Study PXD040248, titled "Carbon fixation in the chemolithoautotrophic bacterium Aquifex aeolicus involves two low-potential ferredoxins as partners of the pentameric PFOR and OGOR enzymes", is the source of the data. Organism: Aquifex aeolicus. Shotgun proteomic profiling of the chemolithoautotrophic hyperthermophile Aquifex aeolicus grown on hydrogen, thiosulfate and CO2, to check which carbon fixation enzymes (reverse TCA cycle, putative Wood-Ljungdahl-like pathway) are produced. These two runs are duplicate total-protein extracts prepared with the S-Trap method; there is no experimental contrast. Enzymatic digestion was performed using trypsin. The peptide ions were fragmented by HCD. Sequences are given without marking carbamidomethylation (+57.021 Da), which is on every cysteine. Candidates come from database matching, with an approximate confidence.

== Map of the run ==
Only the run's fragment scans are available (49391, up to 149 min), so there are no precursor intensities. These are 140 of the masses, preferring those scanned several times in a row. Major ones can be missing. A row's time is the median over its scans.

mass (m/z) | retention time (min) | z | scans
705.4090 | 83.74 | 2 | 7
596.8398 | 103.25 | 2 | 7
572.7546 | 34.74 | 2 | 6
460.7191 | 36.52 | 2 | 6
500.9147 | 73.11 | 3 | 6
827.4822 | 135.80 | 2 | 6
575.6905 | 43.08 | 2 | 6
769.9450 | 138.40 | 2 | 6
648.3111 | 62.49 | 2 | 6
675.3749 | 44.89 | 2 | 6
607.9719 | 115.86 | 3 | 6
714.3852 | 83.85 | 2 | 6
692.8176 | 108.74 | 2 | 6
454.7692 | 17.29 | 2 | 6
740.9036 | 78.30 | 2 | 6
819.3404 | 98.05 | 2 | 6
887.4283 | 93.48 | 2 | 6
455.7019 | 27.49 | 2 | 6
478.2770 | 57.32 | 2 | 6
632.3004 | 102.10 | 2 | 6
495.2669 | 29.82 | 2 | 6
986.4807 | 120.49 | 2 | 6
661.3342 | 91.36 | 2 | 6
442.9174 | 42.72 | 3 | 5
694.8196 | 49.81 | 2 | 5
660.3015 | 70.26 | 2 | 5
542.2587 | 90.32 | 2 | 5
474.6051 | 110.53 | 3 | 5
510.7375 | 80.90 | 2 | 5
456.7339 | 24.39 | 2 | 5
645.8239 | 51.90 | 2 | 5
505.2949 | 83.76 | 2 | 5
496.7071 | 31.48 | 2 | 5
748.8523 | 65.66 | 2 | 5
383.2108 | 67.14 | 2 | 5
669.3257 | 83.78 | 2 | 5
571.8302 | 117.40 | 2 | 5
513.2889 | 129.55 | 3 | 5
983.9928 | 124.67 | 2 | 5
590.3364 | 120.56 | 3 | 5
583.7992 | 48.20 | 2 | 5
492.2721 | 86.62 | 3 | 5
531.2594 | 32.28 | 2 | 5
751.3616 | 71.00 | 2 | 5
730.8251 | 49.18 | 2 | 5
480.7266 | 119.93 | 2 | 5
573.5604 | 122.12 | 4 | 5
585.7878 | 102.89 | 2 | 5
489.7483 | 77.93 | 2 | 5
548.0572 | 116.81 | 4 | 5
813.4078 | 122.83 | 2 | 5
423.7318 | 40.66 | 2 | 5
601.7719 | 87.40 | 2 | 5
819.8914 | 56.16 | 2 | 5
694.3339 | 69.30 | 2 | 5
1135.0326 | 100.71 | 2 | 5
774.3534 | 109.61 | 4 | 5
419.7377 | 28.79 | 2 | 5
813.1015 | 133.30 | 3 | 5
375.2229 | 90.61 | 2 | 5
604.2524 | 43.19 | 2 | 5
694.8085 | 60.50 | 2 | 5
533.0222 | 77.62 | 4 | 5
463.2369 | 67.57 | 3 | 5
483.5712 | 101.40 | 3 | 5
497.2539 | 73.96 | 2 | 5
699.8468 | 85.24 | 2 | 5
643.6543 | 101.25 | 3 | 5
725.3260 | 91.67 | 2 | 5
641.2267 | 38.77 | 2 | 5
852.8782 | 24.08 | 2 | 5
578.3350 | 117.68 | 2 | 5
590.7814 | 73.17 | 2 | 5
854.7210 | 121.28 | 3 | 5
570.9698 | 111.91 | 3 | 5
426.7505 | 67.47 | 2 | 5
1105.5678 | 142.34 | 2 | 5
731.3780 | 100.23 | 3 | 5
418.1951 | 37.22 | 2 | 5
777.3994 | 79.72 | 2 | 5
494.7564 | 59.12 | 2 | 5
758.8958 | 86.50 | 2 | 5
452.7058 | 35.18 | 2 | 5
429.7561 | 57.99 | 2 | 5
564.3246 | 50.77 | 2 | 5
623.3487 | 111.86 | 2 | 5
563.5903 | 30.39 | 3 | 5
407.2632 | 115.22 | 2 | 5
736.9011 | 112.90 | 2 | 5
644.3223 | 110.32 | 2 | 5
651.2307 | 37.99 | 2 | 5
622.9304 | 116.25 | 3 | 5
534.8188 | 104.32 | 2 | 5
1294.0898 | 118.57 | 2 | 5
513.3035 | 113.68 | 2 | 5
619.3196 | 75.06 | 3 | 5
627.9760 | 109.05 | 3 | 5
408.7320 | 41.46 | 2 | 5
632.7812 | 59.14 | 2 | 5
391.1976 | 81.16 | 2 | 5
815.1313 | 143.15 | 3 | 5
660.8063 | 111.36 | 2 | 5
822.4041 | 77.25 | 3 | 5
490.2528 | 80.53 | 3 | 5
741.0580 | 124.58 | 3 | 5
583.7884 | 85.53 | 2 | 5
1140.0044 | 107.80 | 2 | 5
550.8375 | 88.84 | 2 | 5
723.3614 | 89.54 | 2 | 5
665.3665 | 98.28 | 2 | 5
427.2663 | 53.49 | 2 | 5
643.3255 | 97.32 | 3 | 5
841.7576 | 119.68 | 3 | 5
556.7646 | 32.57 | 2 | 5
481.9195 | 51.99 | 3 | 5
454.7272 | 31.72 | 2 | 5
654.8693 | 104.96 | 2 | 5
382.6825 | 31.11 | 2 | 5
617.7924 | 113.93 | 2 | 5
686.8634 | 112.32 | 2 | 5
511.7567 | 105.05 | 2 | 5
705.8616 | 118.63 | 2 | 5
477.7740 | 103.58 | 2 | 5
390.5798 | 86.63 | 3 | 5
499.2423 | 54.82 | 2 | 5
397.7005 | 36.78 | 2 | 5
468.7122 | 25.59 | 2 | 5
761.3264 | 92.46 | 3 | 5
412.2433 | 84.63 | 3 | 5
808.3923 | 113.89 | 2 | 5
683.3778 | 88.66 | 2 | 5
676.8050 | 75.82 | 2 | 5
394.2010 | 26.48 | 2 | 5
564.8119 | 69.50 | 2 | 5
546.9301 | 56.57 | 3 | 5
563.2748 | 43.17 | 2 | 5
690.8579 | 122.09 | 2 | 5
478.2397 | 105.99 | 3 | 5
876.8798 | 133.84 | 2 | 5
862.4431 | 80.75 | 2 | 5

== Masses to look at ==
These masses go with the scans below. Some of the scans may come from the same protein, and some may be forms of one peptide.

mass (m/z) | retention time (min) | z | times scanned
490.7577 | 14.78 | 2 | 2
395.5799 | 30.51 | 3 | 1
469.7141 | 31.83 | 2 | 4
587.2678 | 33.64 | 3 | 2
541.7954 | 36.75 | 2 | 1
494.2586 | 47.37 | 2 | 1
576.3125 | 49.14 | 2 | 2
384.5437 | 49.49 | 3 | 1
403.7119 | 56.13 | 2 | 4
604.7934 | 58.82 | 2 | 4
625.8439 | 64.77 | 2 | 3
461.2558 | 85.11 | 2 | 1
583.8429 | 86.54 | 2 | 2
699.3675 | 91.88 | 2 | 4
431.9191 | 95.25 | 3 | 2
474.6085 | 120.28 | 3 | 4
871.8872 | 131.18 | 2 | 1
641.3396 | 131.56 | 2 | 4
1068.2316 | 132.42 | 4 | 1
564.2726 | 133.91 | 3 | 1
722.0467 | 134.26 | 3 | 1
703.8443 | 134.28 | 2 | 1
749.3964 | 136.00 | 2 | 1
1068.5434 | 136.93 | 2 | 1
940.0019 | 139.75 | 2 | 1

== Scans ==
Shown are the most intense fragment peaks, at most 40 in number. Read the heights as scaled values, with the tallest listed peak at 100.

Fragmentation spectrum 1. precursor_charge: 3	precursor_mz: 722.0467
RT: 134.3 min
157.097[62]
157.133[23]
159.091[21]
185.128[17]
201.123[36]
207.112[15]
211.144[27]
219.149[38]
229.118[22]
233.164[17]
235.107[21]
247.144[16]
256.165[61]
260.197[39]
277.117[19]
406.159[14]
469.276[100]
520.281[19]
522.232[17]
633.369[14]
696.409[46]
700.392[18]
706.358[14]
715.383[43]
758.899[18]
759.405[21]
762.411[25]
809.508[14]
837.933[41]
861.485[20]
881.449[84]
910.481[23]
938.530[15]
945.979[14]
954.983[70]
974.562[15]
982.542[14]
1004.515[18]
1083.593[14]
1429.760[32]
Sequence: GVVFSGTSPDDKLVEIMELK (99%)
From: CTP synthase (pyrG, O67353)
Marked peaks:
157.097[62] = b2
157.133[23] = ?
159.091[21] = ?
185.128[17] = ?
201.123[36] = internal VE-CO
207.112[15] = internal FS-CO
211.144[27] = ?
219.149[38] = internal VF-CO
229.118[22] = internal VE
233.164[17] = ?
235.107[21] = internal FS
247.144[16] = internal VF
256.165[61] = b3
260.197[39] = y2
277.117[19] = ?
406.159[14] = ?
469.276[100] = ?
520.281[19] = y4
522.232[17] = ?
633.369[14] = y5
696.409[46] = ?
700.392[18] = ?
706.358[14] = ?
715.383[43] = y12++
758.899[18] = y13++
759.405[21] = y13++ isotope
762.411[25] = y6
809.508[14] = ?
837.933[41] = y15++
861.485[20] = ?
881.449[84] = y16++
910.481[23] = ?
938.530[15] = ?
945.979[14] = y17-H2O++
954.983[70] = y17++
974.562[15] = y8
982.542[14] = ?
1004.515[18] = y18++
1083.593[14] = ?
1429.760[32] = y12

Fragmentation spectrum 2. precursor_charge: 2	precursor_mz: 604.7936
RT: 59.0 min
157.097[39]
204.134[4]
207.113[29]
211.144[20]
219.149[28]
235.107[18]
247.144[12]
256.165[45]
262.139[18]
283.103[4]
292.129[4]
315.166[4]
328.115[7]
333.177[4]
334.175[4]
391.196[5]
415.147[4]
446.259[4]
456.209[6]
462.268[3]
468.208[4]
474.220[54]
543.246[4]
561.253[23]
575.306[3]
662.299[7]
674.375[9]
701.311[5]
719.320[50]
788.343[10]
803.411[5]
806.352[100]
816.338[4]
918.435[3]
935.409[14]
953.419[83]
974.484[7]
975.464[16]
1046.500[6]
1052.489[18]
Against scan 1, this peptide measures about 955.55 Da lighter. Recurring here: that scan's b2 and b3. Moved by the same mass: that scan's y12 to 474.220 (y4 here).
Sequence: GVVFSGTSPDDK (99%)
From: CTP synthase (pyrG, O67353)
Marked peaks:
157.097[39] = b2
204.134[4] = ?
207.113[29] = ?
211.144[20] = ?
219.149[28] = internal VF-CO
235.107[18] = ?
247.144[12] = internal VF
256.165[45] = b3
262.139[18] = y2
283.103[4] = ?
292.129[4] = ?
315.166[4] = ?
328.115[7] = internal PDD
333.177[4] = ?
334.175[4] = internal VFS
391.196[5] = internal VFSG
415.147[4] = internal SPDD
446.259[4] = ?
456.209[6] = y4-H2O
462.268[3] = ?
468.208[4] = y9-H2O++
474.220[54] = y4
543.246[4] = y5-H2O
561.253[23] = y5
575.306[3] = ?
662.299[7] = y6
674.375[9] = ?
701.311[5] = y7-H2O
719.320[50] = y7
788.343[10] = y8-H2O
803.411[5] = ?
806.352[100] = y8
816.338[4] = ?
918.435[3] = ?
935.409[14] = y9-H2O
953.419[83] = y9
974.484[7] = ?
975.464[16] = ?
1046.500[6] = ?
1052.489[18] = y10
Likely interfering peptide: YAGNEVEIEGK (2+, m/z 604.79): 204.134 [y2], 235.107 [b2], 292.129 [b3], 333.177 [y3], 446.259 [y4], 575.306 [y5], 674.375 [y6], 803.411 [y7], 974.484 [y9]

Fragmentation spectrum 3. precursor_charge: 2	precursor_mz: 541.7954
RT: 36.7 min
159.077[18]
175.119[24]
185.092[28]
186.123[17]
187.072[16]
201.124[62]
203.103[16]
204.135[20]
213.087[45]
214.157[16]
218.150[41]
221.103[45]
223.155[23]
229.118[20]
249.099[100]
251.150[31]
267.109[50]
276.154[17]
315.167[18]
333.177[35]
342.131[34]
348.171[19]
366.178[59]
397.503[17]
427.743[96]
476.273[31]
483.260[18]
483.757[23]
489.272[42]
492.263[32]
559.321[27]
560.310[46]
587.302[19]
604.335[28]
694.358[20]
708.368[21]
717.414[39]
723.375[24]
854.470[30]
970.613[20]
Sequence: VEHLQSLEK (99%)
From: Protein FdhE homolog (fdhE, O67150)
Marked peaks:
159.077[18] = ?
175.119[24] = ?
185.092[28] = ?
186.123[17] = ?
187.072[16] = ?
201.124[62] = a2
203.103[16] = ?
204.135[20] = ?
213.087[45] = ?
214.157[16] = ?
218.150[41] = ?
221.103[45] = ?
223.155[23] = ?
229.118[20] = b2
249.099[100] = ?
251.150[31] = ?
267.109[50] = ?
276.154[17] = y2
315.167[18] = ?
333.177[35] = ?
342.131[34] = ?
348.171[19] = b3-H2O
366.178[59] = b3
397.503[17] = ?
427.743[96] = y7++
476.273[31] = y4
483.260[18] = y8-H2O++
483.757[23] = y8-NH3++
489.272[42] = ?
492.263[32] = y8++
559.321[27] = ?
560.310[46] = ?
587.302[19] = y5-NH3
604.335[28] = y5
694.358[20] = b6
708.368[21] = ?
717.414[39] = y6
723.375[24] = ?
854.470[30] = y7
970.613[20] = ?

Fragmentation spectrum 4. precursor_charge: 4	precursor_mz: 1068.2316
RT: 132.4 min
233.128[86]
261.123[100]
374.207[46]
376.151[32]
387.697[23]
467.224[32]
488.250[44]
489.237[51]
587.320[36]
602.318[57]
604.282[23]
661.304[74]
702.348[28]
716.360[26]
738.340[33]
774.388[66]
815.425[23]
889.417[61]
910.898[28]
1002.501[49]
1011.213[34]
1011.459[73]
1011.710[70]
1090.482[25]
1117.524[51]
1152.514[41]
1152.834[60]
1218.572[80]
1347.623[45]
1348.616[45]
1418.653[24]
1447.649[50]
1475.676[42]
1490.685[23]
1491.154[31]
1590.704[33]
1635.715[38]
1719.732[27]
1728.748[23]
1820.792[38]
Sequence: LDPYLNVDAGTMSPYQHGEVYVTEDGAETDLDLGHYER (99%)
From: CTP synthase (pyrG, O67353)
Marked peaks:
233.128[86] = internal PY-CO
261.123[100] = internal PY
374.207[46] = internal PYL
376.151[32] = internal DPY
387.697[23] = y6++
467.224[32] = y3
488.250[44] = internal PYLN
489.237[51] = b4
587.320[36] = internal PYLNV
602.318[57] = b5
604.282[23] = y4
661.304[74] = y5
702.348[28] = internal PYLNVD
716.360[26] = b6
738.340[33] = y13++
774.388[66] = y6
815.425[23] = b7
889.417[61] = y7
910.898[28] = y16++
1002.501[49] = y8
1011.213[34] = y36++++
1011.459[73] = y36++++ isotope
1011.710[70] = y36++++ 2nd isotope
1090.482[25] = y29+++
1117.524[51] = y9
1152.514[41] = ?
1152.834[60] = ?
1218.572[80] = y10
1347.623[45] = y11
1348.616[45] = y11 isotope
1418.653[24] = y12
1447.649[50] = ?
1475.676[42] = y13
1490.685[23] = ?
1491.154[31] = ?
1590.704[33] = y14
1635.715[38] = ?
1719.732[27] = y15
1728.748[23] = ?
1820.792[38] = y16

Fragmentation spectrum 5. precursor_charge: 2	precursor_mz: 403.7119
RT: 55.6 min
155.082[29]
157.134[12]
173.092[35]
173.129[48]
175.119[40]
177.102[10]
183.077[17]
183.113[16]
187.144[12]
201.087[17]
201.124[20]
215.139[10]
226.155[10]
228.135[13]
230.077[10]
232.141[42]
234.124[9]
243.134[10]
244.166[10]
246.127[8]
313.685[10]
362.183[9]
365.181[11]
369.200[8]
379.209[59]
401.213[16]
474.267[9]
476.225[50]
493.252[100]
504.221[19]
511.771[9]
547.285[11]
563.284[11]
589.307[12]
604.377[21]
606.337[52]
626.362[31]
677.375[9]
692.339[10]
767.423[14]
Sequence: EALNFGR (99%)
From: CTP synthase (pyrG, O67353)
Marked peaks:
155.082[29] = ?
157.134[12] = ?
173.092[35] = a2
173.129[48] = ?
175.119[40] = y1
177.102[10] = ?
183.077[17] = b2-H2O
183.113[16] = ?
187.144[12] = ?
201.087[17] = b2
201.124[20] = ?
215.139[10] = ?
226.155[10] = ?
228.135[13] = internal LN
230.077[10] = ?
232.141[42] = y2
234.124[9] = ?
243.134[10] = ?
244.166[10] = ?
246.127[8] = ?
313.685[10] = ?
362.183[9] = y3-NH3
365.181[11] = ?
369.200[8] = ?
379.209[59] = y3
401.213[16] = ?
474.267[9] = ?
476.225[50] = y4-NH3
493.252[100] = y4
504.221[19] = ?
511.771[9] = ?
547.285[11] = ?
563.284[11] = ?
589.307[12] = y5-NH3
604.377[21] = ?
606.337[52] = y5
626.362[31] = ?
677.375[9] = y6
692.339[10] = ?
767.423[14] = ?

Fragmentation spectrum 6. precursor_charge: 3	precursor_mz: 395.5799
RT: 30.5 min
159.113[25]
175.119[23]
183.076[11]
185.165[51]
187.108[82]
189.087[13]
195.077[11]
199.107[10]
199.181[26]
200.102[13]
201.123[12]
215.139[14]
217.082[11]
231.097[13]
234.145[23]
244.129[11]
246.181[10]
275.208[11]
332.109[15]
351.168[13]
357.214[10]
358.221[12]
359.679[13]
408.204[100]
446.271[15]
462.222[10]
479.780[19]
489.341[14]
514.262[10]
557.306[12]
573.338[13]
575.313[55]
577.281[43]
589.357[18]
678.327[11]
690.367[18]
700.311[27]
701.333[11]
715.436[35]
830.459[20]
Sequence: IIKDPETIKK (99%)
From: HTH tetR-type domain-containing protein (aq_2185, O67930)
Marked peaks:
159.113[25] = ?
175.119[23] = ?
183.076[11] = ?
185.165[51] = ?
187.108[82] = ?
189.087[13] = ?
195.077[11] = ?
199.107[10] = ?
199.181[26] = a2
200.102[13] = ?
201.123[12] = ?
215.139[14] = ?
217.082[11] = ?
231.097[13] = ?
234.145[23] = ?
244.129[11] = ?
246.181[10] = ?
275.208[11] = y2
332.109[15] = ?
351.168[13] = ?
357.214[10] = ?
358.221[12] = y6++
359.679[13] = ?
408.204[100] = ?
446.271[15] = ?
462.222[10] = ?
479.780[19] = y8++
489.341[14] = y4
514.262[10] = ?
557.306[12] = ?
573.338[13] = ?
575.313[55] = ?
577.281[43] = ?
589.357[18] = ?
678.327[11] = ?
690.367[18] = ?
700.311[27] = ?
701.333[11] = ?
715.436[35] = y6
830.459[20] = y7

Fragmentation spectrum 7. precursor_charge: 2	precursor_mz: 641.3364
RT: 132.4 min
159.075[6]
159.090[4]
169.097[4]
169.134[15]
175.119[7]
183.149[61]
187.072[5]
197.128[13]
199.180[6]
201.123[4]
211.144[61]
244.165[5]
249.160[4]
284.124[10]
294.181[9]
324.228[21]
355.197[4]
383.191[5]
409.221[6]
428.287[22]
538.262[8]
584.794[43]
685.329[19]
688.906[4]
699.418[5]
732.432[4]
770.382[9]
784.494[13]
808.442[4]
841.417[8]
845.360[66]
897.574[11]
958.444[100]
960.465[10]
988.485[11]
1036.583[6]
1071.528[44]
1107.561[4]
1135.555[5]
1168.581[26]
Sequence: IPIICFEFSR (99%)
From: HTH tetR-type domain-containing protein (aq_2185, O67930)
Marked peaks:
159.075[6] = ?
159.090[4] = ?
169.097[4] = ?
169.134[15] = ?
175.119[7] = y1
183.149[61] = a2
187.072[5] = ?
197.128[13] = ?
199.180[6] = ?
201.123[4] = ?
211.144[61] = b2
244.165[5] = ?
249.160[4] = ?
284.124[10] = ?
294.181[9] = ?
324.228[21] = b3
355.197[4] = ?
383.191[5] = ?
409.221[6] = y3
428.287[22] = ?
538.262[8] = y4
584.794[43] = y9++
685.329[19] = y5
688.906[4] = ?
699.418[5] = ?
732.432[4] = ?
770.382[9] = ?
784.494[13] = ?
808.442[4] = ?
841.417[8] = ?
845.360[66] = y6
897.574[11] = ?
958.444[100] = y7
960.465[10] = ?
988.485[11] = ?
1036.583[6] = ?
1071.528[44] = y8
1107.561[4] = b9
1135.555[5] = ?
1168.581[26] = y9

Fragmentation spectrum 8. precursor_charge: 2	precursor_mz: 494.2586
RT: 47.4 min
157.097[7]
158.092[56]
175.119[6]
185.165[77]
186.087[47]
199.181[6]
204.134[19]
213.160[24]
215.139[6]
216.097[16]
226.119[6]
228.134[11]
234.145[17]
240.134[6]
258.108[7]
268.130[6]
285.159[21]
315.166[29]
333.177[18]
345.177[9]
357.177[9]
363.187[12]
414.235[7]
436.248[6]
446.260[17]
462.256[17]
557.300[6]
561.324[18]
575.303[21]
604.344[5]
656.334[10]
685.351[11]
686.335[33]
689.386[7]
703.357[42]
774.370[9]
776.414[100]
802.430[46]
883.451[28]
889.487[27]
Sequence: NAVQEIEGK (99%)
From: Cation efflux system (CzcB-like) (czcB3, O66769)
Marked peaks:
157.097[7] = ?
158.092[56] = a2
175.119[6] = ?
185.165[77] = ?
186.087[47] = b2
199.181[6] = ?
204.134[19] = y2
213.160[24] = ?
215.139[6] = ?
216.097[16] = ?
226.119[6] = ?
228.134[11] = internal VQ
234.145[17] = ?
240.134[6] = ?
258.108[7] = internal QE
268.130[6] = b3-NH3
285.159[21] = b3
315.166[29] = y3-H2O
333.177[18] = y3
345.177[9] = ?
357.177[9] = internal VQE
363.187[12] = ?
414.235[7] = ?
436.248[6] = ?
446.260[17] = y4
462.256[17] = ?
557.300[6] = ?
561.324[18] = ?
575.303[21] = y5
604.344[5] = ?
656.334[10] = ?
685.351[11] = y6-H2O
686.335[33] = y6-NH3
689.386[7] = ?
703.357[42] = y6
774.370[9] = ?
776.414[100] = ?
802.430[46] = y7
883.451[28] = ?
889.487[27] = ?
Likely interfering peptide: VLSQVVESK (2+, m/z 494.79): 213.160 [b2], 234.145 [y2], 363.187 [y3], 462.256 [y4], 561.324 [y5], 689.386 [y6], 776.414 [y7]

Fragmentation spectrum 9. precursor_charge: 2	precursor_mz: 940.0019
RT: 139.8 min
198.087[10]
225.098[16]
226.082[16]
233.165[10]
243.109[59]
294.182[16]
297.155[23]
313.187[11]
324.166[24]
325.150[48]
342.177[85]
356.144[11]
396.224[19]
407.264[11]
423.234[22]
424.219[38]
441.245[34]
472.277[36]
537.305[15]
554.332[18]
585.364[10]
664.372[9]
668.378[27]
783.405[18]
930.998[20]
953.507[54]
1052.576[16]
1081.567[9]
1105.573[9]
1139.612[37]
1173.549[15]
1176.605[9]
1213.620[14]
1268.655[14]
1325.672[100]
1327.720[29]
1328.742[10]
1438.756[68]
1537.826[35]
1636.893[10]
Sequence: QNVVLGESVGLDNFLFK (99%)
From: Cation efflux system (CzcB-like) (czcB3, O66769)
Marked peaks:
198.087[10] = ?
225.098[16] = b2-H2O
226.082[16] = b2-NH3
233.165[10] = ?
243.109[59] = b2
294.182[16] = y2
297.155[23] = ?
313.187[11] = internal NVV
324.166[24] = b3-H2O
325.150[48] = b3-NH3
342.177[85] = b3
356.144[11] = ?
396.224[19] = ?
407.264[11] = y3
423.234[22] = b4-H2O
424.219[38] = b4-NH3
441.245[34] = b4
472.277[36] = ?
537.305[15] = b5-NH3
554.332[18] = b5
585.364[10] = ?
664.372[9] = ?
668.378[27] = y5
783.405[18] = y6
930.998[20] = parent-H2O++
953.507[54] = y8
1052.576[16] = y9
1081.567[9] = ?
1105.573[9] = ?
1139.612[37] = y10
1173.549[15] = ?
1176.605[9] = ?
1213.620[14] = ?
1268.655[14] = y11
1325.672[100] = b13
1327.720[29] = ?
1328.742[10] = ?
1438.756[68] = y13
1537.826[35] = y14
1636.893[10] = y15

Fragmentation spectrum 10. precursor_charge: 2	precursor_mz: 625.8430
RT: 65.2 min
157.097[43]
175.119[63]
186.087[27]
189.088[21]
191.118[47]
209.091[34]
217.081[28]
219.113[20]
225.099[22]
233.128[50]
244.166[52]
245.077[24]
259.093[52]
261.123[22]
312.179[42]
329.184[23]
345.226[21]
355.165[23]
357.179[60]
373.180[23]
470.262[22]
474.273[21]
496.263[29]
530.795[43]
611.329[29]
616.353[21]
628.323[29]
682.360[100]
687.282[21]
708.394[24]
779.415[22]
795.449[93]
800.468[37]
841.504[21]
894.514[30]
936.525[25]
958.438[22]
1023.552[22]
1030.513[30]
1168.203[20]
Sequence: VGAEVIAHEGLR (90%)
From: HTH tetR-type domain-containing protein (aq_2185, O67930)
Marked peaks:
157.097[43] = b2
175.119[63] = y1
186.087[27] = ?
189.088[21] = ?
191.118[47] = ?
209.091[34] = ?
217.081[28] = ?
219.113[20] = ?
225.099[22] = ?
233.128[50] = ?
244.166[52] = ?
245.077[24] = ?
259.093[52] = ?
261.123[22] = ?
312.179[42] = ?
329.184[23] = a4
345.226[21] = y3
355.165[23] = ?
357.179[60] = b4
373.180[23] = ?
470.262[22] = ?
474.273[21] = y4
496.263[29] = ?
530.795[43] = ?
611.329[29] = y5
616.353[21] = ?
628.323[29] = ?
682.360[100] = y6
687.282[21] = ?
708.394[24] = ?
779.415[22] = ?
795.449[93] = y7
800.468[37] = ?
841.504[21] = ?
894.514[30] = y8
936.525[25] = ?
958.438[22] = ?
1023.552[22] = y9
1030.513[30] = ?
1168.203[20] = ?

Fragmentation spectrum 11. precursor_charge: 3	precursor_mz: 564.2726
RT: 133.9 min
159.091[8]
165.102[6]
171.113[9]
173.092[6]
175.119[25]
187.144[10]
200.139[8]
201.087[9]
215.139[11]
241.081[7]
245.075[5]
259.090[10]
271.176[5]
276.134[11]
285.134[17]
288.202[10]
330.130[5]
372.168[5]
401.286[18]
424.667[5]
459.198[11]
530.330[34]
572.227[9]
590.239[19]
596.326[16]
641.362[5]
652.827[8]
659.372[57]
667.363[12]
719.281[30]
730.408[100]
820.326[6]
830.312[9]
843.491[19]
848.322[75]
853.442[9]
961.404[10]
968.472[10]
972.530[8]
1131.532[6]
Sequence: HFSSMEEIAEEIIR (99%)
From: HTH tetR-type domain-containing protein (aq_2185, O67930)
Marked peaks:
159.091[8] = ?
165.102[6] = ?
171.113[9] = ?
173.092[6] = internal AE-CO
175.119[25] = y1
187.144[10] = ?
200.139[8] = ?
201.087[9] = internal AE
215.139[11] = ?
241.081[7] = internal EE-H2O
245.075[5] = ?
259.090[10] = internal EE
271.176[5] = y2-NH3
276.134[11] = ?
285.134[17] = b2
288.202[10] = y2
330.130[5] = internal AEE
372.168[5] = b3
401.286[18] = y3
424.667[5] = b7++
459.198[11] = b4
530.330[34] = y4
572.227[9] = b5-H2O
590.239[19] = b5
596.326[16] = ?
641.362[5] = y5-H2O
652.827[8] = ?
659.372[57] = y5
667.363[12] = ?
719.281[30] = b6
730.408[100] = y6
820.326[6] = a7
830.312[9] = b7-H2O
843.491[19] = y7
848.322[75] = b7
853.442[9] = ?
961.404[10] = b8
968.472[10] = ?
972.530[8] = y8
1131.532[6] = ?

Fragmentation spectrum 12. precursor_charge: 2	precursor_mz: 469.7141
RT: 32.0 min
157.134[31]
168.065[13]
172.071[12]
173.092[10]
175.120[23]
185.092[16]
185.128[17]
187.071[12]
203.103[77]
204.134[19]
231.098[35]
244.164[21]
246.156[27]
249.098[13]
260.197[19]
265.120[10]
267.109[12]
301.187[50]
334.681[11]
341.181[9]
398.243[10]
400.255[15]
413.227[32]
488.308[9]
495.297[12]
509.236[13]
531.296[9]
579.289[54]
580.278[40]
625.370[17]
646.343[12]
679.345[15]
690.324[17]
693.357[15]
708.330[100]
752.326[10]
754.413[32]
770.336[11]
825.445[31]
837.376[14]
Sequence: TEEGFEAR (99%)
From: Cation efflux system (CzcB-like) (czcB3, O66769)
Marked peaks:
157.134[31] = ?
168.065[13] = ?
172.071[12] = ?
173.092[10] = ?
175.120[23] = y1
185.092[16] = ?
185.128[17] = ?
187.071[12] = ?
203.103[77] = a2
204.134[19] = ?
231.098[35] = b2
244.164[21] = ?
246.156[27] = y2
249.098[13] = ?
260.197[19] = ?
265.120[10] = ?
267.109[12] = ?
301.187[50] = ?
334.681[11] = ?
341.181[9] = ?
398.243[10] = ?
400.255[15] = ?
413.227[32] = ?
488.308[9] = ?
495.297[12] = ?
509.236[13] = ?
531.296[9] = ?
579.289[54] = y5
580.278[40] = ?
625.370[17] = ?
646.343[12] = ?
679.345[15] = ?
690.324[17] = y6-H2O
693.357[15] = ?
708.330[100] = y6
752.326[10] = ?
754.413[32] = ?
770.336[11] = ?
825.445[31] = ?
837.376[14] = y7

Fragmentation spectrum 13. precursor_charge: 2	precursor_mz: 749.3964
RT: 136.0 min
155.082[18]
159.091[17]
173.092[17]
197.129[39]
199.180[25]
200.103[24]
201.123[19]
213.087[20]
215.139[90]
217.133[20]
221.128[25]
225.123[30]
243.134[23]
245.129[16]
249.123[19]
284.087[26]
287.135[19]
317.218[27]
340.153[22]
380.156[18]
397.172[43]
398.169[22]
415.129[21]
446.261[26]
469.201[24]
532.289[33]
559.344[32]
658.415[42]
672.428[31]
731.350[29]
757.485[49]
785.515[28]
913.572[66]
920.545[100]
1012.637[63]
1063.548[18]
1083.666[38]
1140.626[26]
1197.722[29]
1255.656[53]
Sequence: ELN[Deamidated]GYYVVLEGLK (99%)
From: Cation efflux system (CzcB-like) (czcB3, O66769)
Marked peaks:
155.082[18] = ?
159.091[17] = ?
173.092[17] = ?
197.129[39] = ?
199.180[25] = ?
200.103[24] = ?
201.123[19] = ?
213.087[20] = ?
215.139[90] = a2
217.133[20] = ?
221.128[25] = ?
225.123[30] = b2-H2O
243.134[23] = b2
245.129[16] = ?
249.123[19] = ?
284.087[26] = ?
287.135[19] = ?
317.218[27] = y3
340.153[22] = b3-H2O
380.156[18] = ?
397.172[43] = b4-H2O
398.169[22] = ?
415.129[21] = ?
446.261[26] = y4
469.201[24] = ?
532.289[33] = ?
559.344[32] = y5
658.415[42] = y6
672.428[31] = ?
731.350[29] = ?
757.485[49] = y7
785.515[28] = ?
913.572[66] = ?
920.545[100] = y8
1012.637[63] = ?
1063.548[18] = ?
1083.666[38] = ?
1140.626[26] = y10
1197.722[29] = ?
1255.656[53] = y11

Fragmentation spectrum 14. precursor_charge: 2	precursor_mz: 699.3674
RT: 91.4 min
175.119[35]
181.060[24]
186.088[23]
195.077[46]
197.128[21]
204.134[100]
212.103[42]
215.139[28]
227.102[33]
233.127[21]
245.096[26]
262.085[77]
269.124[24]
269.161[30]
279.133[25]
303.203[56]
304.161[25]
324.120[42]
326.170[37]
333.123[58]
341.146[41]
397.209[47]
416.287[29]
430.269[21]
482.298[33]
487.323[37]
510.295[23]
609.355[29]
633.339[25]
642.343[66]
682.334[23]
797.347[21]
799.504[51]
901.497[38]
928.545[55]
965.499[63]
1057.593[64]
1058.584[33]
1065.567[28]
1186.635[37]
Sequence: NPEEEVNVALVGK (99%)
From: CTP synthase (pyrG, O67353)
Marked peaks:
175.119[35] = ?
181.060[24] = ?
186.088[23] = ?
195.077[46] = b2-NH3
197.128[21] = ?
204.134[100] = y2
212.103[42] = b2
215.139[28] = ?
227.102[33] = internal PE
233.127[21] = ?
245.096[26] = ?
262.085[77] = ?
269.124[24] = ?
269.161[30] = ?
279.133[25] = ?
303.203[56] = y3
304.161[25] = ?
324.120[42] = b3-NH3
326.170[37] = ?
333.123[58] = ?
341.146[41] = b3
397.209[47] = ?
416.287[29] = y4
430.269[21] = ?
482.298[33] = ?
487.323[37] = y5
510.295[23] = ?
609.355[29] = ?
633.339[25] = y12-H2O++
642.343[66] = y12++
682.334[23] = ?
797.347[21] = ?
799.504[51] = y8
901.497[38] = ?
928.545[55] = y9
965.499[63] = ?
1057.593[64] = y10
1058.584[33] = ?
1065.567[28] = ?
1186.635[37] = y11

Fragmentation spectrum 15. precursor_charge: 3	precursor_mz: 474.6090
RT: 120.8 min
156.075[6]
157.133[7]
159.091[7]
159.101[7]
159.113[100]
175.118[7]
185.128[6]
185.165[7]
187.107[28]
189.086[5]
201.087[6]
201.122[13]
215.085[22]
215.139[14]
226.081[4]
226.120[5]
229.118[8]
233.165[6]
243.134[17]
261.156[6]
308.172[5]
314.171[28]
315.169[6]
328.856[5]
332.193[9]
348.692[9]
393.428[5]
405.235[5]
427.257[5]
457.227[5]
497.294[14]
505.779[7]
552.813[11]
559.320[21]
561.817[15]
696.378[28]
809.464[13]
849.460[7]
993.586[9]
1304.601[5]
Sequence: SVIEALIHGGIANK (99%)
From: CTP synthase (pyrG, O67353)
Marked peaks:
156.075[6] = ?
157.133[7] = internal AL-CO
159.091[7] = ?
159.101[7] = ?
159.113[100] = a2
175.118[7] = ?
185.128[6] = internal AL
185.165[7] = ?
187.107[28] = b2
189.086[5] = ?
201.087[6] = internal EA
201.122[13] = ?
215.085[22] = ?
215.139[14] = internal IE-CO
226.081[4] = ?
226.120[5] = ?
229.118[8] = ?
233.165[6] = ?
243.134[17] = internal IE
261.156[6] = y2
308.172[5] = internal IHG
314.171[28] = internal IEA
315.169[6] = y3-NH3
328.856[5] = ?
332.193[9] = y3
348.692[9] = y7++
393.428[5] = ?
405.235[5] = y8++
427.257[5] = internal IEAL
457.227[5] = ?
497.294[14] = y10++
505.779[7] = ?
552.813[11] = y11-H2O++
559.320[21] = y6
561.817[15] = y11++
696.378[28] = y7
809.464[13] = y8
849.460[7] = ?
993.586[9] = y10
1304.601[5] = ?

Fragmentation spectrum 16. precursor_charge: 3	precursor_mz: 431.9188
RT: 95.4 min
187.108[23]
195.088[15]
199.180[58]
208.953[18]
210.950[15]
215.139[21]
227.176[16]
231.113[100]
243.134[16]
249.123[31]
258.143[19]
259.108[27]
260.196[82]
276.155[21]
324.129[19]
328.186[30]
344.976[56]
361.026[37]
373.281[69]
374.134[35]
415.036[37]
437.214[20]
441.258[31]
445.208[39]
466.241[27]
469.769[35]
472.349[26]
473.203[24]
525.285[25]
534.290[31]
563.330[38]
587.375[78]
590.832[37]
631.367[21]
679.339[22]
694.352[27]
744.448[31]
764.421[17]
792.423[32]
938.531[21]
Sequence: ILEGHIELLEK (99%)
From: HTH tetR-type domain-containing protein (aq_2185, O67930)
Marked peaks:
187.108[23] = ?
195.088[15] = ?
199.180[58] = a2
208.953[18] = ?
210.950[15] = ?
215.139[21] = ?
227.176[16] = b2
231.113[100] = ?
243.134[16] = ?
249.123[31] = ?
258.143[19] = y2-H2O
259.108[27] = ?
260.196[82] = ?
276.155[21] = y2
324.129[19] = internal EGH
328.186[30] = ?
344.976[56] = ?
361.026[37] = ?
373.281[69] = ?
374.134[35] = ?
415.036[37] = ?
437.214[20] = internal LEGH
441.258[31] = y7++
445.208[39] = ?
466.241[27] = ?
469.769[35] = y8++
472.349[26] = ?
473.203[24] = ?
525.285[25] = y9-H2O++
534.290[31] = y9++
563.330[38] = ?
587.375[78] = ?
590.832[37] = y10++
631.367[21] = y5
679.339[22] = ?
694.352[27] = ?
744.448[31] = y6
764.421[17] = ?
792.423[32] = b7
938.531[21] = y8

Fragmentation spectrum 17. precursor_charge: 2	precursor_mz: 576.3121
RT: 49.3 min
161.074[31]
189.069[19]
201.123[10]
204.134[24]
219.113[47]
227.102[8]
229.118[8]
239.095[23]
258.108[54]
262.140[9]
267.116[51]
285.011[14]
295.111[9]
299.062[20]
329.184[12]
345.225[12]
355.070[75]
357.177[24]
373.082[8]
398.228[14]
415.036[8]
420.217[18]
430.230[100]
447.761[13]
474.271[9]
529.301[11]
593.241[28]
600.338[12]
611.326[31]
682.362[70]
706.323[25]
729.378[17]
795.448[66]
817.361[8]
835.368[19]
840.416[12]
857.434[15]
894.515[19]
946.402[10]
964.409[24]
Relative to scan 10, this peptide measures about 99.06 Da lighter. The peaks in common include scan 10's y3, y4, y5, y6, y7 and y8.
Sequence: GAEVIAHEGLR (99%)
From: HTH tetR-type domain-containing protein (aq_2185, O67930)
Marked peaks:
161.074[31] = ?
189.069[19] = ?
201.123[10] = ?
204.134[24] = ?
219.113[47] = ?
227.102[8] = ?
229.118[8] = ?
239.095[23] = ?
258.108[54] = b3
262.140[9] = ?
267.116[51] = ?
285.011[14] = ?
295.111[9] = ?
299.062[20] = ?
329.184[12] = a4
345.225[12] = y3
355.070[75] = ?
357.177[24] = b4
373.082[8] = ?
398.228[14] = y7++
415.036[8] = ?
420.217[18] = ?
430.230[100] = ?
447.761[13] = y8++
474.271[9] = y4
529.301[11] = ?
593.241[28] = ?
600.338[12] = ?
611.326[31] = y5
682.362[70] = y6
706.323[25] = ?
729.378[17] = ?
795.448[66] = y7
817.361[8] = ?
835.368[19] = ?
840.416[12] = ?
857.434[15] = ?
894.515[19] = y8
946.402[10] = ?
964.409[24] = ?

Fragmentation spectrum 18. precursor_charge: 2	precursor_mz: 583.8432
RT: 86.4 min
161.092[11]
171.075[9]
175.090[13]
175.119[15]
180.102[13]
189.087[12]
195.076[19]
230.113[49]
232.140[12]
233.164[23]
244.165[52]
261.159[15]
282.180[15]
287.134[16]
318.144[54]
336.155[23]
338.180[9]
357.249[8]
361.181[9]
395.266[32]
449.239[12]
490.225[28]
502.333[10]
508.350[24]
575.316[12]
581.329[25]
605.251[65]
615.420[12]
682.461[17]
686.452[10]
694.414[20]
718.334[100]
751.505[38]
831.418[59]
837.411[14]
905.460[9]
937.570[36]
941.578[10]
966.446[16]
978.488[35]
Sequence: TQGEPAILIPK (99%)
From: Cation efflux system (CzcB-like) (czcB3, O66769)
Marked peaks:
161.092[11] = ?
171.075[9] = ?
175.090[13] = ?
175.119[15] = ?
180.102[13] = ?
189.087[12] = ?
195.076[19] = ?
230.113[49] = b2
232.140[12] = ?
233.164[23] = ?
244.165[52] = y2
261.159[15] = ?
282.180[15] = internal PAI
287.134[16] = b3
318.144[54] = ?
336.155[23] = ?
338.180[9] = ?
357.249[8] = y3
361.181[9] = ?
395.266[32] = internal PAIL
449.239[12] = ?
490.225[28] = ?
502.333[10] = ?
508.350[24] = internal PAILI
575.316[12] = ?
581.329[25] = ?
605.251[65] = ?
615.420[12] = ?
682.461[17] = ?
686.452[10] = ?
694.414[20] = ?
718.334[100] = ?
751.505[38] = y7
831.418[59] = ?
837.411[14] = ?
905.460[9] = ?
937.570[36] = y9
941.578[10] = ?
966.446[16] = ?
978.488[35] = ?
Likely interfering peptide: STFLIDEEGR (2+, m/z 583.79): 175.119 [y1], 189.087 [b2], 232.140 [y2], 336.155 [b3], 361.181 [y3], 449.239 [b4], 490.225 [y4], 605.251 [y5], 718.334 [y6], 831.418 [y7], 978.488 [y8]

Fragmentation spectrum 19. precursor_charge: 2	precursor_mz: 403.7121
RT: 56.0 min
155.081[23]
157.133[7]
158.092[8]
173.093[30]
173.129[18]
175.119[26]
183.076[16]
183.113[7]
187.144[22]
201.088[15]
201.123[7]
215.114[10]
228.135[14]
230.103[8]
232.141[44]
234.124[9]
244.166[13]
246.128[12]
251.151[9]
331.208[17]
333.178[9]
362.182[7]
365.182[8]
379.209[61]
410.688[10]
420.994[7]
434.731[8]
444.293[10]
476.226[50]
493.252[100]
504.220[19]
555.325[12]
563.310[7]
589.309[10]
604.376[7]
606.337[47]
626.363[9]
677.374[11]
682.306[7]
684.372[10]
The same precursor as scan 5 and at about the same time. The peaks in common include scan 5's b2, y1, y2, y3, y4, y5 and y6.
Sequence: EALNFGR (99%)
From: CTP synthase (pyrG, O67353)
Marked peaks:
155.081[23] = ?
157.133[7] = ?
158.092[8] = y1-NH3
173.093[30] = a2
173.129[18] = ?
175.119[26] = y1
183.076[16] = b2-H2O
183.113[7] = ?
187.144[22] = ?
201.088[15] = b2
201.123[7] = ?
215.114[10] = y2-NH3
228.135[14] = internal LN
230.103[8] = ?
232.141[44] = y2
234.124[9] = ?
244.166[13] = ?
246.128[12] = ?
251.151[9] = ?
331.208[17] = ?
333.178[9] = ?
362.182[7] = y3-NH3
365.182[8] = ?
379.209[61] = y3
410.688[10] = ?
420.994[7] = ?
434.731[8] = ?
444.293[10] = ?
476.226[50] = y4-NH3
493.252[100] = y4
504.220[19] = ?
555.325[12] = ?
563.310[7] = ?
589.309[10] = y5-NH3
604.376[7] = ?
606.337[47] = y5
626.363[9] = ?
677.374[11] = y6
682.306[7] = ?
684.372[10] = ?

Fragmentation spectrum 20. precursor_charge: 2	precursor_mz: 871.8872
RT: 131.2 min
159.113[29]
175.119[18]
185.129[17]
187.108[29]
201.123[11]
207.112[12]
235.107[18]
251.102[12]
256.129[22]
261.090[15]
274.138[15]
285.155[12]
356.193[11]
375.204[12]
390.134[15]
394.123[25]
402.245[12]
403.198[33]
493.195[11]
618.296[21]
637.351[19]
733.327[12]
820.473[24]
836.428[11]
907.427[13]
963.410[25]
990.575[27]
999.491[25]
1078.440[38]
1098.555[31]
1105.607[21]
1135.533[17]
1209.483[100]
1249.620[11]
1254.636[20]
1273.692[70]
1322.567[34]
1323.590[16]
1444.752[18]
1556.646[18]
Sequence: SVSFIMDTEDWEGAR (99%)
From: Protein FdhE homolog (fdhE, O67150)
Marked peaks:
159.113[29] = a2
175.119[18] = y1
185.129[17] = ?
187.108[29] = b2
201.123[11] = ?
207.112[12] = internal SF-CO
235.107[18] = internal SF
251.102[12] = ?
256.129[22] = b3-H2O
261.090[15] = ?
274.138[15] = b3
285.155[12] = ?
356.193[11] = ?
375.204[12] = ?
390.134[15] = ?
394.123[25] = ?
402.245[12] = ?
403.198[33] = b4-H2O
493.195[11] = ?
618.296[21] = y5
637.351[19] = ?
733.327[12] = y6
820.473[24] = ?
836.428[11] = ?
907.427[13] = ?
963.410[25] = y8
990.575[27] = ?
999.491[25] = ?
1078.440[38] = y9
1098.555[31] = ?
1105.607[21] = ?
1135.533[17] = ?
1209.483[100] = y10
1249.620[11] = ?
1254.636[20] = ?
1273.692[70] = ?
1322.567[34] = y11
1323.590[16] = ?
1444.752[18] = ?
1556.646[18] = y13

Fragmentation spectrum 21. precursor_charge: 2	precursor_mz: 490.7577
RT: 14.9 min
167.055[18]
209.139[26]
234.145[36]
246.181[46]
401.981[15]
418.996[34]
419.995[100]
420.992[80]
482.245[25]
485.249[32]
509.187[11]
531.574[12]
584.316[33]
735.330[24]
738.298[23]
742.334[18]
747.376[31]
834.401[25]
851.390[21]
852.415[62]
Sequence: unidentified

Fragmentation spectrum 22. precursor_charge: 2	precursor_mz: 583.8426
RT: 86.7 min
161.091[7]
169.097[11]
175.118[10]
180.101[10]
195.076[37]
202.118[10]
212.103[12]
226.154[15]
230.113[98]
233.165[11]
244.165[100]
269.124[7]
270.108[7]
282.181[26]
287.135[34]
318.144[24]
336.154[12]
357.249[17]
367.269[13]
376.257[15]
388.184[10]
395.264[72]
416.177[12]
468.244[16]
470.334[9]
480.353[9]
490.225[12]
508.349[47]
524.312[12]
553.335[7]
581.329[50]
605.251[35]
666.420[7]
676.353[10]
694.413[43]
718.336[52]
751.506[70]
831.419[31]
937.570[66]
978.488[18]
The same precursor as scan 18 and at about the same time. The peaks in common include scan 18's b2, b3, y2, y3, y7 and y9.
Sequence: TQGEPAILIPK (99%)
From: Cation efflux system (CzcB-like) (czcB3, O66769)
Marked peaks:
161.091[7] = ?
169.097[11] = internal PA
175.118[10] = ?
180.101[10] = ?
195.076[37] = ?
202.118[10] = a2
212.103[12] = b2-H2O
226.154[15] = y2-H2O
230.113[98] = b2
233.165[11] = ?
244.165[100] = y2
269.124[7] = b3-H2O
270.108[7] = b3-NH3
282.181[26] = internal PAI
287.135[34] = b3
318.144[24] = ?
336.154[12] = ?
357.249[17] = y3
367.269[13] = ?
376.257[15] = y7++
388.184[10] = a4
395.264[72] = internal PAIL
416.177[12] = b4
468.244[16] = ?
470.334[9] = y4
480.353[9] = ?
490.225[12] = ?
508.349[47] = internal PAILI
524.312[12] = y10-H2O++
553.335[7] = ?
581.329[50] = ?
605.251[35] = ?
666.420[7] = ?
676.353[10] = ?
694.413[43] = ?
718.336[52] = ?
751.506[70] = y7
831.419[31] = ?
937.570[66] = y9
978.488[18] = ?
Likely interfering peptide: STFLIDEEGR (2+, m/z 583.79): 175.118 [y1], 336.154 [b3], 490.225 [y4], 605.251 [y5], 718.336 [y6], 831.419 [y7], 978.488 [y8]

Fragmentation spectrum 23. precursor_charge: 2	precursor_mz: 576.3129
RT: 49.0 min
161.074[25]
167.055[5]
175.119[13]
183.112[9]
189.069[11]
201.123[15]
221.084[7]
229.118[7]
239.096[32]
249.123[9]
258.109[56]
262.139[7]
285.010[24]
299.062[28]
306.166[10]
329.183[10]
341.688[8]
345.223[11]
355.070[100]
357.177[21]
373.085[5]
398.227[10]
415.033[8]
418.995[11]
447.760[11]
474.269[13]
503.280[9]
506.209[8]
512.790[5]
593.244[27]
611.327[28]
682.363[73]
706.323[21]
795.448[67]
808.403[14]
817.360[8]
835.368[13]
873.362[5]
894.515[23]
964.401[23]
The same precursor as scan 17 and at about the same time. Shared peaks include scan 17's y3, y4, y5, y6, y7, y7++, y8 and y8++.
Sequence: GAEVIAHEGLR (99%)
From: HTH tetR-type domain-containing protein (aq_2185, O67930)
Marked peaks:
161.074[25] = ?
167.055[5] = ?
175.119[13] = y1
183.112[9] = ?
189.069[11] = ?
201.123[15] = internal EV-CO
221.084[7] = ?
229.118[7] = internal EV
239.096[32] = ?
249.123[9] = ?
258.109[56] = b3
262.139[7] = ?
285.010[24] = ?
299.062[28] = ?
306.166[10] = y5++
329.183[10] = a4
341.688[8] = y6++
345.223[11] = y3
355.070[100] = ?
357.177[21] = b4
373.085[5] = ?
398.227[10] = y7++
415.033[8] = ?
418.995[11] = ?
447.760[11] = y8++
474.269[13] = y4
503.280[9] = y9-H2O++
506.209[8] = ?
512.790[5] = ?
593.244[27] = ?
611.327[28] = y5
682.363[73] = y6
706.323[21] = ?
795.448[67] = y7
808.403[14] = ?
817.360[8] = ?
835.368[13] = ?
873.362[5] = ?
894.515[23] = y8
964.401[23] = ?

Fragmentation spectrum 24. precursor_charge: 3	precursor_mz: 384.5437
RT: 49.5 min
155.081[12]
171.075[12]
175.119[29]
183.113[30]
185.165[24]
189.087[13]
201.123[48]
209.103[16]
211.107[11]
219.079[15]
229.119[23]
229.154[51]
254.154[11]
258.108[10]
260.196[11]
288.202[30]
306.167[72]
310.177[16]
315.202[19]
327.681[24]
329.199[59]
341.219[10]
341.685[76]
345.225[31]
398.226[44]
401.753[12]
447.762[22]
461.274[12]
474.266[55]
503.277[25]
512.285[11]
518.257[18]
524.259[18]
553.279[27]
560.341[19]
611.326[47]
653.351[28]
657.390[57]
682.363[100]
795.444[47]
The same neutral mass as scan 17, at another charge and at about the same time. The peaks in common include that scan's b3, y3, y4, y5, y6, y7, y7++ and y8++.
Sequence: GAEVIAHEGLR (99%)
From: HTH tetR-type domain-containing protein (aq_2185, O67930)
Marked peaks:
155.081[12] = ?
171.075[12] = ?
175.119[29] = y1
183.113[30] = ?
185.165[24] = ?
189.087[13] = ?
201.123[48] = internal EV-CO
209.103[16] = internal AH
211.107[11] = internal EV-H2O
219.079[15] = ?
229.119[23] = internal EV
229.154[51] = ?
254.154[11] = ?
258.108[10] = b3
260.196[11] = ?
288.202[30] = y2
306.167[72] = y5++
310.177[16] = ?
315.202[19] = ?
327.681[24] = ?
329.199[59] = ?
341.219[10] = ?
341.685[76] = y6++
345.225[31] = y3
398.226[44] = y7++
401.753[12] = ?
447.762[22] = y8++
461.274[12] = ?
474.266[55] = y4
503.277[25] = y9-H2O++
512.285[11] = y9++
518.257[18] = ?
524.259[18] = ?
553.279[27] = ?
560.341[19] = ?
611.326[47] = y5
653.351[28] = ?
657.390[57] = ?
682.363[100] = y6
795.444[47] = y7

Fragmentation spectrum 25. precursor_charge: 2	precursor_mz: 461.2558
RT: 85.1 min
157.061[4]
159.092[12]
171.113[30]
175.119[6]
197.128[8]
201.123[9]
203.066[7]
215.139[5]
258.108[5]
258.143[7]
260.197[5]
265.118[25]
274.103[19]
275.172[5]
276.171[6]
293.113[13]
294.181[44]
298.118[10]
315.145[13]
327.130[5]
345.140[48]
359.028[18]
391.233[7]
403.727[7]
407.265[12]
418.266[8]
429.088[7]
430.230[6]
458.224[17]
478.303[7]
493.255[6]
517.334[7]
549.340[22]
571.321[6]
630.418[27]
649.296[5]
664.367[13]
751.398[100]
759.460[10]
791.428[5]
Sequence: GISDAAIFK (99%)
From: HTH tetR-type domain-containing protein (aq_2185, O67930)
Marked peaks:
157.061[4] = ?
159.092[12] = ?
171.113[30] = b2
175.119[6] = ?
197.128[8] = ?
201.123[9] = internal IS
203.066[7] = internal SD
215.139[5] = ?
258.108[5] = internal DAA
258.143[7] = b3
260.197[5] = ?
265.118[25] = ?
274.103[19] = internal SDA
275.172[5] = y5++
276.171[6] = y2-H2O
293.113[13] = ?
294.181[44] = y2
298.118[10] = ?
315.145[13] = ?
327.130[5] = ?
345.140[48] = internal SDAA
359.028[18] = ?
391.233[7] = ?
403.727[7] = ?
407.265[12] = y3
418.266[8] = ?
429.088[7] = ?
430.230[6] = ?
458.224[17] = ?
478.303[7] = y4
493.255[6] = ?
517.334[7] = ?
549.340[22] = y5
571.321[6] = ?
630.418[27] = ?
649.296[5] = ?
664.367[13] = y6
751.398[100] = y7
759.460[10] = ?
791.428[5] = ?

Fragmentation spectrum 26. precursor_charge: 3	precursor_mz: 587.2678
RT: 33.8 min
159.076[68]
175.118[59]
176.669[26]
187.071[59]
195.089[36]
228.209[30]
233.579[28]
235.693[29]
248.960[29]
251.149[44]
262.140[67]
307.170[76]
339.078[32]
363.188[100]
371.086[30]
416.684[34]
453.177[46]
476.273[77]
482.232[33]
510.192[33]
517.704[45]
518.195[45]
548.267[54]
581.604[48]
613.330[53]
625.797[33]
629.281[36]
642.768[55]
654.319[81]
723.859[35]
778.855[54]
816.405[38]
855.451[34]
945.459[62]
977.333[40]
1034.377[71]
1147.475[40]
Sequence: GEEHGHEEEIHLTDK (99%)
From: Cation efflux system (CzcB-like) (czcB3, O66769)
Marked peaks:
159.076[68] = a2
175.118[59] = ?
176.669[26] = ?
187.071[59] = b2
195.089[36] = internal HG
228.209[30] = ?
233.579[28] = ?
235.693[29] = ?
248.960[29] = ?
251.149[44] = internal IH
262.140[67] = y2
307.170[76] = y5++
339.078[32] = ?
363.188[100] = y3
371.086[30] = ?
416.684[34] = ?
453.177[46] = b4
476.273[77] = y4
482.232[33] = y12+++
510.192[33] = b5
517.704[45] = b9++
518.195[45] = ?
548.267[54] = y9-H2O++
581.604[48] = ?
613.330[53] = y5
625.797[33] = y10++
629.281[36] = ?
642.768[55] = b11++
654.319[81] = y11++
723.859[35] = ?
778.855[54] = y13-NH3++
816.405[38] = ?
855.451[34] = y7
945.459[62] = ?
977.333[40] = ?
1034.377[71] = b9
1147.475[40] = b10

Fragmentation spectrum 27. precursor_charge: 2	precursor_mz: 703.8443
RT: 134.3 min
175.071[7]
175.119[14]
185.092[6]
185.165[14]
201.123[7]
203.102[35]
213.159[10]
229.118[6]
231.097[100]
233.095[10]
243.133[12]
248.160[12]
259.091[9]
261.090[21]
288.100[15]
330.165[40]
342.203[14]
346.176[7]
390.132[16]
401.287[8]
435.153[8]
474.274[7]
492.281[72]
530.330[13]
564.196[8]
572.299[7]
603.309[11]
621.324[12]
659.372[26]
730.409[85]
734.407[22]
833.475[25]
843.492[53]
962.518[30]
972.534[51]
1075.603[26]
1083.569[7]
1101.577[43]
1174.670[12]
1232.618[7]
Against scan 11, this peptide measures about 284.12 Da lighter. Shared peaks include that scan's y1, y3, y4, y5, y6, y7 and y8. Moved by the same mass: that scan's b4 to 175.071 (b2 here), b6 to 435.153 (b4 here), b7 to 564.196 (b5 here).
Sequence: SSMEEIAEEIIR (99%)
From: HTH tetR-type domain-containing protein (aq_2185, O67930)
Marked peaks:
175.071[7] = b2
175.119[14] = y1
185.092[6] = ?
185.165[14] = ?
201.123[7] = ?
203.102[35] = ?
213.159[10] = ?
229.118[6] = ?
231.097[100] = ?
233.095[10] = ?
243.133[12] = ?
248.160[12] = ?
259.091[9] = ?
261.090[21] = ?
288.100[15] = b3-H2O
330.165[40] = ?
342.203[14] = ?
346.176[7] = ?
390.132[16] = internal MEE
401.287[8] = y3
435.153[8] = b4
474.274[7] = ?
492.281[72] = ?
530.330[13] = y4
564.196[8] = b5
572.299[7] = ?
603.309[11] = ?
621.324[12] = ?
659.372[26] = y5
730.409[85] = y6
734.407[22] = ?
833.475[25] = ?
843.492[53] = y7
962.518[30] = ?
972.534[51] = y8
1075.603[26] = ?
1083.569[7] = y9-H2O
1101.577[43] = y9
1174.670[12] = ?
1232.618[7] = y10

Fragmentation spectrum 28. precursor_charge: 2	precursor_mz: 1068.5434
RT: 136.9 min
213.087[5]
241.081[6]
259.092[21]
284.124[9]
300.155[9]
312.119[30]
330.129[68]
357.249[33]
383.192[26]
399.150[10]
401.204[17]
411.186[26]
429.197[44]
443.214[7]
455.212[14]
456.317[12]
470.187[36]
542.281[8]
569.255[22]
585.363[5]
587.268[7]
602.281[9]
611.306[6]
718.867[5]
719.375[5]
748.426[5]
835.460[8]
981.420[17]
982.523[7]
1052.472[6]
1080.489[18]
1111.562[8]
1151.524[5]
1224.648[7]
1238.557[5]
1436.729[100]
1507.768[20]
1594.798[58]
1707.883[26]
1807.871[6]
Sequence: EEAVISAPDLEFSYEVPLK (99%)
From: CTP synthase (pyrG, O67353)
Marked peaks:
213.087[5] = internal PD
241.081[6] = b2-H2O
259.092[21] = b2
284.124[9] = internal APD
300.155[9] = internal EAV
312.119[30] = b3-H2O
330.129[68] = b3
357.249[33] = y3
383.192[26] = ?
399.150[10] = ?
401.204[17] = a4
411.186[26] = b4-H2O
429.197[44] = b4
443.214[7] = ?
455.212[14] = internal PDLE
456.317[12] = y4
470.187[36] = ?
542.281[8] = b5
569.255[22] = ?
585.363[5] = y5
587.268[7] = ?
602.281[9] = internal PDLEF
611.306[6] = b6-H2O
718.867[5] = y12++
719.375[5] = y12++ isotope
748.426[5] = y6
835.460[8] = y7
981.420[17] = ?
982.523[7] = y8
1052.472[6] = ?
1080.489[18] = ?
1111.562[8] = y9
1151.524[5] = ?
1224.648[7] = y10
1238.557[5] = ?
1436.729[100] = y12
1507.768[20] = y13
1594.798[58] = y14
1707.883[26] = y15
1807.871[6] = ?

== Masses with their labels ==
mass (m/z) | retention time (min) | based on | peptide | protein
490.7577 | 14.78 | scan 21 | no label | -
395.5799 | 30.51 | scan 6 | IIKDPETIKK | HTH tetR-type domain-containing protein (O67930)
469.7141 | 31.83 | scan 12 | TEEGFEAR | czcB3
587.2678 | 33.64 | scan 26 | GEEHGHEEEIHLTDK | czcB3
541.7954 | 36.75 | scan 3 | VEHLQSLEK | fdhE
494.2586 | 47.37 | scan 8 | NAVQEIEGK | czcB3
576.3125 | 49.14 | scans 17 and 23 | GAEVIAHEGLR | HTH tetR-type domain-containing protein (O67930)
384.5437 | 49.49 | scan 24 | GAEVIAHEGLR | HTH tetR-type domain-containing protein (O67930)
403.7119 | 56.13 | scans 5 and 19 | EALNFGR | pyrG
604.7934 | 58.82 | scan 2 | GVVFSGTSPDDK | pyrG
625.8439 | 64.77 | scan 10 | VGAEVIAHEGLR | HTH tetR-type domain-containing protein (O67930)
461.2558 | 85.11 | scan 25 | GISDAAIFK | HTH tetR-type domain-containing protein (O67930)
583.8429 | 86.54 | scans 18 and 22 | TQGEPAILIPK | czcB3
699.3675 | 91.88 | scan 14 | NPEEEVNVALVGK | pyrG
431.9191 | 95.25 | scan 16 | ILEGHIELLEK | HTH tetR-type domain-containing protein (O67930)
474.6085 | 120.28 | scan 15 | SVIEALIHGGIANK | pyrG
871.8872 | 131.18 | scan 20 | SVSFIMDTEDWEGAR | fdhE
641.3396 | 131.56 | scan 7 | IPIICFEFSR | HTH tetR-type domain-containing protein (O67930)
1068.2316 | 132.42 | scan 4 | LDPYLNVDAGTMSPYQHGEVYVTEDGAETDLDLGHYER | pyrG
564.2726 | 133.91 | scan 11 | HFSSMEEIAEEIIR | HTH tetR-type domain-containing protein (O67930)
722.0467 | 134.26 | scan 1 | GVVFSGTSPDDKLVEIMELK | pyrG
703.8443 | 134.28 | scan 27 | SSMEEIAEEIIR | HTH tetR-type domain-containing protein (O67930)
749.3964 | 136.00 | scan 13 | ELN[Deamidated]GYYVVLEGLK | czcB3
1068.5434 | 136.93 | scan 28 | EEAVISAPDLEFSYEVPLK | pyrG
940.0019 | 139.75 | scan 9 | QNVVLGESVGLDNFLFK | czcB3

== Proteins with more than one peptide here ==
- Scans 1, 2, 4, 5, 14, 15, 19 and 28: 7 peptides of CTP synthase (pyrG, O67353). These scans cover residues 40-77, 231-249, 284-296, 306-319, 360-366 and 472-491 of its 531 residues.
- Scans 3 and 20: 2 peptides of Protein FdhE homolog (fdhE, O67150). These scans cover residues 108-116 and 175-189 of its 283 residues.
- Scans 6, 7, 10, 11, 16, 17, 23, 24, 25 and 27: 8 peptides of HTH tetR-type domain-containing protein (aq_2185, O67930). These scans cover residues 11-22, 34-56, 83-93, 98-107 and 174-183 of its 192 residues.
- Scans 8, 9, 12, 13, 18, 22 and 26: 6 peptides of Cation efflux system (CzcB-like) (czcB3, O66769). These scans cover residues 18-32, 185-201, 280-299, 306-313 and 320-332 of its 359 residues.